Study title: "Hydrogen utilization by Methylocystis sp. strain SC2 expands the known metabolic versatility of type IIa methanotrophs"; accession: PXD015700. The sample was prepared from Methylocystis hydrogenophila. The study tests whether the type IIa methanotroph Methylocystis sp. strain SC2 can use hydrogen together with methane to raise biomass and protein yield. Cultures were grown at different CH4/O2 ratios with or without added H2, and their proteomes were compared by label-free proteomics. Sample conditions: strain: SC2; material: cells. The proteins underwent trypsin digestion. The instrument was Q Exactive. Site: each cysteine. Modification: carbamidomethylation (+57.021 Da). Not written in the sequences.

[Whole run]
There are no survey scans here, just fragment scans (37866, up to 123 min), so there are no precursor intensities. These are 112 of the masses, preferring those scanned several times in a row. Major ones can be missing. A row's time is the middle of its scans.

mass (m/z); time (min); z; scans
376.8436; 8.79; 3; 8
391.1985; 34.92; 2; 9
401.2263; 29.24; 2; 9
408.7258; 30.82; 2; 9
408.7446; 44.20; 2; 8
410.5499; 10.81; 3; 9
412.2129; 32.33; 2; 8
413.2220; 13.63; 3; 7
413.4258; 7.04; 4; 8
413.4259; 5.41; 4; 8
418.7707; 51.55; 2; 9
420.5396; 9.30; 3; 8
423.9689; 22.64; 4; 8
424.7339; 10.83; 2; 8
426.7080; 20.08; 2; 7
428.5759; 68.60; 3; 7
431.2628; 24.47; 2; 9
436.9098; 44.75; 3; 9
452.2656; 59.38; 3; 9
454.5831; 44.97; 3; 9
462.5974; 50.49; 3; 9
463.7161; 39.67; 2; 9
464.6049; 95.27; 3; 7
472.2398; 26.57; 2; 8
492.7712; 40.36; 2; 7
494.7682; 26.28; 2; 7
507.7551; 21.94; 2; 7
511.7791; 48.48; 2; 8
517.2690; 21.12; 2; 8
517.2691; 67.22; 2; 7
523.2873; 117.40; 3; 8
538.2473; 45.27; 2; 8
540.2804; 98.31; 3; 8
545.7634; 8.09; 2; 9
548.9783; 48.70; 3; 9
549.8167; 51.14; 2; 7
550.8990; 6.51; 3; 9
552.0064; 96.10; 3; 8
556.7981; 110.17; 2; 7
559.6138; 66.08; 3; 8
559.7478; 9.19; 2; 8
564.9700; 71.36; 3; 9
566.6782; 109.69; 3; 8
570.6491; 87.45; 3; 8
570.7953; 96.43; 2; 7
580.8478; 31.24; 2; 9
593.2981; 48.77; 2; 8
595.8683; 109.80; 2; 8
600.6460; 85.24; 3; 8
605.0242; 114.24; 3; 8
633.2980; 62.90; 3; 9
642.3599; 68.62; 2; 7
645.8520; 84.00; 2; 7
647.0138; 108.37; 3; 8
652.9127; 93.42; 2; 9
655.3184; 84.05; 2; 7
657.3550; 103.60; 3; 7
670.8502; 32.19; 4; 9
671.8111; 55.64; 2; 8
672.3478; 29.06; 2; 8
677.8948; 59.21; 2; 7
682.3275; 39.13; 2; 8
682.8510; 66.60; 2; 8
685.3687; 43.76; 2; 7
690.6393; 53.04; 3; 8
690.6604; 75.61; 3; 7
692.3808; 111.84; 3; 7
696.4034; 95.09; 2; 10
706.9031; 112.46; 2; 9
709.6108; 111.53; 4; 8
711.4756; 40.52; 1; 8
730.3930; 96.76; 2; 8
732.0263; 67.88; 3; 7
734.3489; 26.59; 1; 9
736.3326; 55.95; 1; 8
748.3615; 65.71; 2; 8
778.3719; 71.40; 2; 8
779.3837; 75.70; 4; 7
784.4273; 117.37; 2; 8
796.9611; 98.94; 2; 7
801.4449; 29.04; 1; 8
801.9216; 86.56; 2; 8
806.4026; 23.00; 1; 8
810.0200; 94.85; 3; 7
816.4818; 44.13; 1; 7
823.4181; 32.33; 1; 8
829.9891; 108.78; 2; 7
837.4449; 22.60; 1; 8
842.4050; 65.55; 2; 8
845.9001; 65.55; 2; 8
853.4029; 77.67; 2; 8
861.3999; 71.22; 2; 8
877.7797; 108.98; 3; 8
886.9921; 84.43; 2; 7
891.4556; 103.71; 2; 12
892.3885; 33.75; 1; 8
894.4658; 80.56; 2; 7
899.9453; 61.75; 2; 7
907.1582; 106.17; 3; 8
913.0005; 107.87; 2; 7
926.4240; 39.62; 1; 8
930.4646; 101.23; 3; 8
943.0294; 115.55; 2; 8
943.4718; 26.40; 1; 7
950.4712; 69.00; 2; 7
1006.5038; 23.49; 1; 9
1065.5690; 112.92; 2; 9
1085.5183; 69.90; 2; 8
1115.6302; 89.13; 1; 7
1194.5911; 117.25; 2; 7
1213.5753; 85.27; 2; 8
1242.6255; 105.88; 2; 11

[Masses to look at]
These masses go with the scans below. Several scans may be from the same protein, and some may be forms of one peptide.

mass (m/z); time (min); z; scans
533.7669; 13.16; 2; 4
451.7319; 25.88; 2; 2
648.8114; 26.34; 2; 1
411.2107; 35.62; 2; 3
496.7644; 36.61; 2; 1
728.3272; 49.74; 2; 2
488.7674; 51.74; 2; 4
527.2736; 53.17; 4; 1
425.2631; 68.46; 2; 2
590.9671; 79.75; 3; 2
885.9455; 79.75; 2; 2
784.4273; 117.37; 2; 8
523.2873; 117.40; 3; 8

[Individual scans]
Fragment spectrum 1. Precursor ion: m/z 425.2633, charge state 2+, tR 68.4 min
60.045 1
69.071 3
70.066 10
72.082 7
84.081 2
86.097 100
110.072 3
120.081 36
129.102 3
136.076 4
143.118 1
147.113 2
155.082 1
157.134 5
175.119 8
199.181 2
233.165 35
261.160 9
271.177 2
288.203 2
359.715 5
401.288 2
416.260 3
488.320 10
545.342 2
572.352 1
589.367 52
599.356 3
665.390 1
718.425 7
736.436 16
Peak labels:
mz,ion
60.05,imm. S
86.10,imm. L/I
120.08,imm. F
175.12,y1+
233.17,a2+
261.16,b2+
271.18,y2-NH3+
288.20,y2+
359.72,y6-H2O++
401.29,y3+
416.26,parent-H2O++
488.32,y4+
589.37,y5+
718.43,y6-H2O+
736.44,y6+
Candidates, best first:
1. IFTSLLR, 0.99

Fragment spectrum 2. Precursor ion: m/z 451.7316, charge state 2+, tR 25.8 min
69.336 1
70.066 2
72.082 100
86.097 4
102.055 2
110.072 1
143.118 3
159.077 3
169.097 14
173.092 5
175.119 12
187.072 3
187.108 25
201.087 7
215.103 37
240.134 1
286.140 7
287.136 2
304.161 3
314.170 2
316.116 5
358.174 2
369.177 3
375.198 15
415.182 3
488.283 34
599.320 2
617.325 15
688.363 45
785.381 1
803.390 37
Peak labels:
mz,ion
72.08,imm. V
86.10,imm. L/I
102.06,imm. E
159.08,int. DA-CO
173.09,int. AE-CO
175.12,y1+
187.07,int. DA
187.11,a2+
201.09,int. AE
215.10,b2+
286.14,b3+
287.14,y2-NH3+
304.16,y2+
314.17,int. EAL
316.12,int. DAE
415.18,b4+
488.28,y4+
599.32,y5-H2O+
617.33,y5+
688.36,y6+
785.38,y7-H2O+
803.39,y7+
Candidates, best first:
1. VDAEALER, 0.70
2. VADEALER, 0.05

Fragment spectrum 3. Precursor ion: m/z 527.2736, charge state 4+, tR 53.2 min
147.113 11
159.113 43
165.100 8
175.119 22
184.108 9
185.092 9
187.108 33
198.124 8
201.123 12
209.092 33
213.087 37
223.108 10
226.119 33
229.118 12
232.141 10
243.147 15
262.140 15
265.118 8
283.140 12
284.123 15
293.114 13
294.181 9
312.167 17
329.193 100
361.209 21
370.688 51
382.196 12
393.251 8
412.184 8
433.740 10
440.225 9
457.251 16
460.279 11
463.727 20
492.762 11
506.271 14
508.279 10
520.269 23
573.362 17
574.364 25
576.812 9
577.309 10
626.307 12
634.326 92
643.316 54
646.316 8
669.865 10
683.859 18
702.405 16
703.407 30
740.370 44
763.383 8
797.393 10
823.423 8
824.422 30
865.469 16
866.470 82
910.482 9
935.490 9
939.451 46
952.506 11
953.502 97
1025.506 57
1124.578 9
Peak labels:
mz,ion
165.10,y3++
175.12,y1+
226.12,b2-NH3+
232.14,y2+
243.15,b2+
283.14,int. PNA
284.12,int. PDA
312.17,y3-NH3+
329.19,y3+
370.69,y7++
382.20,b7++
412.18,int. PDAQ
440.23,y4-NH3+
457.25,y4+
463.73,b8++
520.27,b9++
576.81,b10++
577.31,b10++ M+1
634.33,b11++
643.32,y6+
683.86,b12++
740.37,y7+
763.38,b7+
Candidates, best first:
1. NKPNATHYLIDVPDAQPGR, 0.99
Probably co-isolated: VSYELVVDK, 2+, precursor 526.29. Ions: y1+ 147.11, b2+ 187.11, y2+ 262.14, y3+ 361.21, y4+ 460.28, y5+ 573.36, y6+ 702.41, y7+ 865.47

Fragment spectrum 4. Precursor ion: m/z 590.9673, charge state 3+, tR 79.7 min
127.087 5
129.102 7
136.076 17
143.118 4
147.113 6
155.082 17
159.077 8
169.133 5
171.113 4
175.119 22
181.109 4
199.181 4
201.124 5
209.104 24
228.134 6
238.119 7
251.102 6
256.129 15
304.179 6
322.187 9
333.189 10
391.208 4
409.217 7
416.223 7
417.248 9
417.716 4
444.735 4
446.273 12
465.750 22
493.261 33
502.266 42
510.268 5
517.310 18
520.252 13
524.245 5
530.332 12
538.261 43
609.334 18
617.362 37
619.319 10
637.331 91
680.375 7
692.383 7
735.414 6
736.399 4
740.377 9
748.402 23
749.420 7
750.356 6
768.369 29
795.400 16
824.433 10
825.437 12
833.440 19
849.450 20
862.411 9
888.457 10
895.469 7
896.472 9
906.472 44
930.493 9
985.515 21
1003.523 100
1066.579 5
Peak labels:
mz,ion
127.09,int. PG-CO
155.08,int. PG
159.08,int. GT
175.12,y1+
181.11,a2+
201.12,int. LS
209.10,b2+
238.12,int. PGT-H2O
256.13,int. PGT
304.18,b3-H2O+
322.19,b3+
391.21,b4-H2O+
409.22,b4+
416.22,y7-H2O++
417.25,y3+
444.74,y8-H2O++
493.26,y9-H2O++
502.27,y9++
510.27,a5+
520.25,b5-H2O+
530.33,y4+
538.26,b5+
609.33,a6+
617.36,y5+
619.32,b6-H2O+
637.33,b6+
740.38,a7+
748.40,y6+
750.36,b7-H2O+
768.37,b7+
849.45,y7+
888.46,y8-H2O+
906.47,y8+
985.52,y9-H2O+
1003.52,y9+
Candidates, best first:
1. HALSEVMPGTMSLLER, 0.99

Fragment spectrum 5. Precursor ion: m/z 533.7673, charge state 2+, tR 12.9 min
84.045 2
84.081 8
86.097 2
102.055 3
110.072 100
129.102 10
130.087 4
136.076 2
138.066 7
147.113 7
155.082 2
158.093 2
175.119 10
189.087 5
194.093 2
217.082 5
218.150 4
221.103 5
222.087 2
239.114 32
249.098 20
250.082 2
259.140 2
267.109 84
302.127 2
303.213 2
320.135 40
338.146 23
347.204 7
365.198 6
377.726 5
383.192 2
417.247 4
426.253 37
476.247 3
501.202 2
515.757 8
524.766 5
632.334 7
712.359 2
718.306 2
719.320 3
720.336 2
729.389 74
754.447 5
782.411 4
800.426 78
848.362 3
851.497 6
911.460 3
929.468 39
Peak labels: none
Candidates, best first: unknown

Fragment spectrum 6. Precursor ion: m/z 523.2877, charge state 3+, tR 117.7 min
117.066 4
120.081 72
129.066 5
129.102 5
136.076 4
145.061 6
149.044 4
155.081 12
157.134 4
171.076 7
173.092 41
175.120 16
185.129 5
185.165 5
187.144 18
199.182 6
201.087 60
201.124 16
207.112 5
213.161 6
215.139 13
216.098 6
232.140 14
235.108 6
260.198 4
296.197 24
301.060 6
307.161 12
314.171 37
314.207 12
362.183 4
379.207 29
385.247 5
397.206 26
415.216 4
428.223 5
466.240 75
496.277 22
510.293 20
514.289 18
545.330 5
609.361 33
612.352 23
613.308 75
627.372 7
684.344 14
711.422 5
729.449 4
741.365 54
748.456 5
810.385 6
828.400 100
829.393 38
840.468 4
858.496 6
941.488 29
Peak labels:
mz,ion
117.07,int. SG-CO
120.08,imm. F
129.07,int. GA
145.06,int. SG
173.09,a2+
175.12,y1+
185.17,int. LV-CO
187.14,int. TI-CO
201.09,b2+
201.12,int. VT
207.11,int. FS-CO
213.16,int. LV
215.14,int. TI
216.10,int. SGA
232.14,y2+
235.11,int. FS
296.20,int. LVT-H2O
307.16,y5++
314.17,b3+
314.21,int. LVT
362.18,y3-NH3+
379.21,y3+
466.24,y4+
496.28,b5-H2O+
514.29,b5+
609.36,b6-H2O+
613.31,y5+
627.37,b6+
684.34,y6+
741.37,y7+
810.39,y8-H2O+
828.40,y8+
941.49,y9+
Candidates, best first:
1. AELVTIISGAFSFGR, 0.99

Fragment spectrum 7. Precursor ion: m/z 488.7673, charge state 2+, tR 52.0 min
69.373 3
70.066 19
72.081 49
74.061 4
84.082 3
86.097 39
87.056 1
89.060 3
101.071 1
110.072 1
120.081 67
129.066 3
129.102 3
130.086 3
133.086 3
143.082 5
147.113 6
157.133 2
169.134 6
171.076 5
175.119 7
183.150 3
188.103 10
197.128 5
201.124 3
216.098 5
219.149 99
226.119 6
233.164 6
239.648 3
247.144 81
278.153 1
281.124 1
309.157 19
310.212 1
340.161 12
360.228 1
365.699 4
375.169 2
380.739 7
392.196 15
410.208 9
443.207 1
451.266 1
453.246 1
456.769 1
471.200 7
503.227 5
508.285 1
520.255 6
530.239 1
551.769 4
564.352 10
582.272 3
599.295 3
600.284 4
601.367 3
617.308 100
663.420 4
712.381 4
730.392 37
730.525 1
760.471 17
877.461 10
Peak labels:
mz,ion
70.07,imm. P
72.08,imm. V
84.08,imm. K-NH3
86.10,imm. L/I
87.06,imm. N
101.07,imm. Q
120.08,imm. F
129.10,y1-H2O+
130.09,y1-NH3+
147.11,y1+
219.15,a2+
226.12,int. PQ
247.14,b2+
278.15,y2+
309.16,y5++
340.16,int. PQN
360.23,b3+
365.70,y6++
375.17,y3-NH3+
392.20,y3+
453.25,int. LPQN
471.20,int. PQNM
503.23,y4-NH3+
520.26,y4+
600.28,y5-NH3+
617.31,y5+
730.39,y6+
877.46,y7+
Candidates, best first:
1. VFLPQNMK, 0.99

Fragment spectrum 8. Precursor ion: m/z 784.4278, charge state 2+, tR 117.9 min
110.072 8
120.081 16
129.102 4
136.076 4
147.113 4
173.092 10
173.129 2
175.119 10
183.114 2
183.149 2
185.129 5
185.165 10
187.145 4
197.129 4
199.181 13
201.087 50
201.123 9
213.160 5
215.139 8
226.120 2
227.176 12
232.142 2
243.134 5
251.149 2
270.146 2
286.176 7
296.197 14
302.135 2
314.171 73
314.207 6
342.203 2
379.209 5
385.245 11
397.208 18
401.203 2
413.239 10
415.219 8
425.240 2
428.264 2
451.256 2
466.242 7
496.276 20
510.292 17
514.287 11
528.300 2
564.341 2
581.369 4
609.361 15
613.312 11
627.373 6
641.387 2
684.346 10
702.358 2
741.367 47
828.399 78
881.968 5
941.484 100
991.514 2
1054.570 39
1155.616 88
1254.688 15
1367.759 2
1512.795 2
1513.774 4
Same neutral mass as scan 6, at another charge and at about the same time. Shared peaks include scan 6's y2+, y3+, y4+, y5+, y6+, y7+, y8+ and y9+.
Peak labels:
mz,ion
120.08,imm. F
173.09,a2+
173.13,int. VT-CO
175.12,y1+
183.11,int. VT-H2O
185.17,int. LV-CO
187.15,int. TI-CO
197.13,int. TI-H2O
199.18,int. II-CO
201.09,b2+
201.12,int. VT
213.16,int. LV
215.14,int. TI
227.18,int. II
232.14,y2+
243.13,int. EL
286.18,a3+
296.20,int. LVT-H2O
314.17,b3+
314.21,int. LVT
342.20,int. ELV
379.21,y3+
385.25,a4+
413.24,b4+
466.24,y4+
496.28,b5-H2O+
514.29,b5+
609.36,b6-H2O+
613.31,y5+
627.37,b6+
684.35,y6+
741.37,y7+
828.40,y8+
941.48,y9+
1054.57,y10+
1155.62,y11+
1254.69,y12+
1367.76,y13+
Candidates, best first:
1. AELVTIISGAFSFGR, 0.99

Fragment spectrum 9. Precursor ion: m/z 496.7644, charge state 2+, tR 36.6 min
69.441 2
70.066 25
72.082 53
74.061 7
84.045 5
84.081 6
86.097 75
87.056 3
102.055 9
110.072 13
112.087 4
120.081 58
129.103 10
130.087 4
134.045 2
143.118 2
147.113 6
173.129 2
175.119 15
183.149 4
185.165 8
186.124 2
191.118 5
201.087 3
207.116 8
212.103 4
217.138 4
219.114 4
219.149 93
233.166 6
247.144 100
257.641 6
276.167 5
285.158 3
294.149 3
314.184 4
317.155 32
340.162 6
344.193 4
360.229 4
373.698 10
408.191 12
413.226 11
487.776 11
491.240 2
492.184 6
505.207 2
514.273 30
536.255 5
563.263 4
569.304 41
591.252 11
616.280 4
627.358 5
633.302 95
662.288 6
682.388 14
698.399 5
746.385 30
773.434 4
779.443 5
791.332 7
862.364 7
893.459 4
Relative to scan 7, this peptide measures about 15.99 Da heavier. Shared peaks include scan 7's b2+, b3+ and y1+. Moved by the same mass, divided by the ion's charge: that scan's y2+ to 294.15, y3+ to 408.19, y4+ to 536.26, y5+ to 633.30, y5++ to 317.16.
Peak labels:
mz,ion
70.07,imm. P
72.08,imm. V
84.05,imm. Q-NH3
84.08,imm. K-NH3
86.10,imm. L/I
87.06,imm. N
120.08,imm. F
129.10,y1-H2O+
130.09,y1-NH3+
147.11,y1+
219.15,a2+
247.14,b2+
285.16,y5-CH4SO++
294.15,y2+
317.16,y5++
340.16,int. PQN
344.19,y3-CH4SO+
360.23,b3+
373.70,y6++
408.19,y3+
536.26,y4+
569.30,y5-CH4SO+
616.28,y5-NH3+
633.30,y5+
682.39,y6-CH4SO+
746.39,y6+
893.46,y7+
Candidates, best first:
1. VFLPQNM[Oxidation]K, 0.99

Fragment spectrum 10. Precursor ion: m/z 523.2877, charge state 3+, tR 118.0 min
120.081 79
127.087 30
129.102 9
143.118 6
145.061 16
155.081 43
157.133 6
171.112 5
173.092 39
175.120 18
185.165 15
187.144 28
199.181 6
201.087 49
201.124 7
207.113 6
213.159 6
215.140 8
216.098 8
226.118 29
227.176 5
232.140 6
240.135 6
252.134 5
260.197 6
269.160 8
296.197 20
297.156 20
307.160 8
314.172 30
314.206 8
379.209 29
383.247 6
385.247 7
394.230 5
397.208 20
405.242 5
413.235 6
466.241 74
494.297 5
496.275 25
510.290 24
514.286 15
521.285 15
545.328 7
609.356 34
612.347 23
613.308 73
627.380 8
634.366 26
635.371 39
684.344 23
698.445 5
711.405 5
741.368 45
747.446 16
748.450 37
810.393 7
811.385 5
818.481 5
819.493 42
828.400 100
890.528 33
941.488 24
Same precursor as scan 6 and at about the same time. Shared peaks include that scan's y3+, y4+, y5+, y5++, y6+, y7+, y8+ and y9+.
Peak labels:
mz,ion
120.08,imm. F
145.06,int. SG
173.09,a2+
175.12,y1+
185.17,int. LV-CO
187.14,int. TI-CO
199.18,int. II-CO
201.09,b2+
201.12,int. VT
213.16,int. LV
215.14,int. TI
216.10,int. SGA
227.18,int. II
232.14,y2+
296.20,int. LVT-H2O
307.16,y5++
314.17,b3+
314.21,int. LVT
379.21,y3+
385.25,a4+
413.24,b4+
466.24,y4+
496.28,b5-H2O+
514.29,b5+
609.36,b6-H2O+
613.31,y5+
627.38,b6+
684.34,y6+
741.37,y7+
810.39,y8-H2O+
811.39,y8-NH3+
828.40,y8+
941.49,y9+
Candidates, best first:
1. AELVTIISGAFSFGR, 0.99

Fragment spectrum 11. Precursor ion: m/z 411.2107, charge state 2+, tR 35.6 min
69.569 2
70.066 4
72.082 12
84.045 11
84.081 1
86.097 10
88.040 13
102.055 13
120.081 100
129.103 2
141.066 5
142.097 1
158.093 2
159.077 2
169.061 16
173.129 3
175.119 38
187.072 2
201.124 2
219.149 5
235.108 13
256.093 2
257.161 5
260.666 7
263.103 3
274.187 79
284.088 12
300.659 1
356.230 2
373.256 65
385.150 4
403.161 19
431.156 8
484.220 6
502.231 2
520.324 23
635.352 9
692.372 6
Peak labels:
mz,ion
72.08,imm. V
84.05,imm. E-H2O
88.04,imm. D
102.06,a1+
120.08,imm. F
158.09,y1-NH3+
159.08,a2+
169.06,b2-H2O+
175.12,y1+
187.07,b2+
235.11,int. DF-CO
257.16,y2-NH3+
260.67,y4++
263.10,int. DF
274.19,y2+
284.09,b3-H2O+
356.23,y3-NH3+
373.26,y3+
431.16,b4-H2O+
520.32,y4+
635.35,y5+
692.37,y6+
Candidates, best first:
1. EGDFVVR, 0.99

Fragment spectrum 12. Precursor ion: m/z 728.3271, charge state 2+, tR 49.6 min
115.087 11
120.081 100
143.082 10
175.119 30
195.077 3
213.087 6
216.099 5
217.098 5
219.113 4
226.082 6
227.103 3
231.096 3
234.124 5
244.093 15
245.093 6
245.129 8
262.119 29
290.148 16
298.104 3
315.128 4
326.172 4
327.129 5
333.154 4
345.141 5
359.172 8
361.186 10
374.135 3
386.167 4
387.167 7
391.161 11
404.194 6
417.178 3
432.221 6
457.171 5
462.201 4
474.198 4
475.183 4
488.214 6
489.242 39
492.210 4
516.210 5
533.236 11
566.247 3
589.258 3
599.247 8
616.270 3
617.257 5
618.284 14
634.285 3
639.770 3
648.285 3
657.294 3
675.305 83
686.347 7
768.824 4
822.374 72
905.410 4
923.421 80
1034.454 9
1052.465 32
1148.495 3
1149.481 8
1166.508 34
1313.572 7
Peak labels: none
Candidates, best first: none found

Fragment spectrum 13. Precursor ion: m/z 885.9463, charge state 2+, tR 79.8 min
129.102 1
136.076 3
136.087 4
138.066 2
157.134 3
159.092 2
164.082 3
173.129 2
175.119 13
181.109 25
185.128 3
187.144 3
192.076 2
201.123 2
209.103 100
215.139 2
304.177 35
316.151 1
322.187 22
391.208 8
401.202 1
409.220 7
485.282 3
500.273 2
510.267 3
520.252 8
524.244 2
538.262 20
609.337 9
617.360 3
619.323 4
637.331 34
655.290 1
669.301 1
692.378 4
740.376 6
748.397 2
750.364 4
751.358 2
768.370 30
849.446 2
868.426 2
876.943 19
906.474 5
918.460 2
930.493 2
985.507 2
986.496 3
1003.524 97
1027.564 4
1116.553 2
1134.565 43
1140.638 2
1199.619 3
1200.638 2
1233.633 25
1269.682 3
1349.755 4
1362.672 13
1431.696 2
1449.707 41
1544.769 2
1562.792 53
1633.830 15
The same neutral mass as scan 4, in a different charge state and at about the same time. Shared peaks include that scan's b6+, b7+, y1+, y5+, y6+, y7+, y8+ and y9+.
Peak labels:
mz,ion
157.13,int. AL-CO
173.13,int. LS-CO
175.12,y1+
181.11,a2+
185.13,int. AL
201.12,int. LS
209.10,b2+
304.18,b3-H2O+
316.15,int. SEV
322.19,b3+
391.21,b4-H2O+
401.20,int. ALSE
409.22,b4+
510.27,a5+
520.25,b5-H2O+
538.26,b5+
609.34,a6+
617.36,y5+
619.32,b6-H2O+
637.33,b6+
740.38,a7+
748.40,y6+
750.36,b7-H2O+
768.37,b7+
849.45,y7+
876.94,parent-H2O++
906.47,y8+
985.51,y9-H2O+
986.50,y9-NH3+
1003.52,y9+
1116.55,y10-H2O+
1134.57,y10+
1233.63,y11+
1362.67,y12+
1431.70,y13-H2O+
1449.71,y13+
1544.77,y14-H2O+
1562.79,y14+
1633.83,y15+
Candidates, best first:
1. HALSEVMPGTMSLLER, 0.99

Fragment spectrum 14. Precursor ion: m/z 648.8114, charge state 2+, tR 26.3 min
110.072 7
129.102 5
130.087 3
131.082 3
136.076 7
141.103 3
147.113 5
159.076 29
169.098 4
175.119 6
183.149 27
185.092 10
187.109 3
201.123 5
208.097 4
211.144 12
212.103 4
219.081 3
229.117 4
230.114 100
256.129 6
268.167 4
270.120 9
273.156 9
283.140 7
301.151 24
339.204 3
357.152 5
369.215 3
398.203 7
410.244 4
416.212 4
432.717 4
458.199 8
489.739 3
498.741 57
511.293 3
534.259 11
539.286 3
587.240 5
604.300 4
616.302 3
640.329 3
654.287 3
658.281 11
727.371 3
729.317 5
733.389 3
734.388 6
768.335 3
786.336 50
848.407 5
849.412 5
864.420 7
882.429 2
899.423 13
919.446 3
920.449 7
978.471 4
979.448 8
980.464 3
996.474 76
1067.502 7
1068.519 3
Peak labels:
mz,ion
110.07,imm. H
131.08,a2+
141.10,int. AP-CO
159.08,b2+
169.10,int. AP
183.15,int. PI-CO
211.14,int. PI
212.10,b3-H2O+
230.11,b3+
268.17,int. PIG
270.12,y2+
273.16,a4+
283.14,b4-H2O+
301.15,b4+
339.20,int. APIG
357.15,y3+
398.20,b5+
489.74,y10-H2O++
498.74,y10++
511.29,b6+
534.26,y11++
587.24,y5+
658.28,y6+
729.32,y7+
768.34,y8-H2O+
786.34,y8+
899.42,y9+
978.47,y10-H2O+
979.45,y10-NH3+
996.47,y10+
1067.50,y11+
Candidates, best first:
1. TGAAPIGAAE[Methyl]SSHN, 0.45

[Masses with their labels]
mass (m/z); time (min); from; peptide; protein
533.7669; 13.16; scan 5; unknown; -
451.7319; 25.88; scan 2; VDAEALER (uncertain); -
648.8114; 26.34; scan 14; TGAAPIGAAE[Methyl]SSHN (only a guess); 2-oxoadipate dioxygenase/decarboxylase (A0ABX6EG83), if the peptide is right
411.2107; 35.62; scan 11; EGDFVVR; DUF4437 domain-containing protein (A0ABX6EKD2)
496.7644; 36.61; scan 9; VFLPQNM[Oxidation]K; a variant or close relative of DUF4437 domain-containing protein (A0ABX6EKD2)
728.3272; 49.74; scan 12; unknown; -
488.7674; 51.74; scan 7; VFLPQNMK; a variant or close relative of DUF4437 domain-containing protein (A0ABX6EKD2)
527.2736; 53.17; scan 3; NKPNATHYLIDVPDAQPGR; Ribonuclease T (A0ABX6EGC8)
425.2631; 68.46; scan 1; IFTSLLR; 2-oxoadipate dioxygenase/decarboxylase (A0ABX6EG83)
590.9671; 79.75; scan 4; HALSEVMPGTMSLLER; Ribonuclease T (A0ABX6EGC8)
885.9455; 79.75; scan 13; HALSEVMPGTMSLLER; Ribonuclease T (A0ABX6EGC8)
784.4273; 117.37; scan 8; AELVTIISGAFSFGR; DUF4437 domain-containing protein (A0ABX6EKD2)
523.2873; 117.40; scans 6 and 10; AELVTIISGAFSFGR; DUF4437 domain-containing protein (A0ABX6EKD2)

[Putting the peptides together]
- Scans 3, 4 and 13: 2 peptides of Ribonuclease T (F7D13_06295, A0ABX6EGC8, Methylocystis rosea). These scans cover residues 66-84 and 201-216 of its 338 residues.
- Scans 6, 7, 8, 9, 10 and 11: 3 peptides of DUF4437 domain-containing protein (F7D13_12910, A0ABX6EKD2, Methylocystis rosea) or of its close relatives.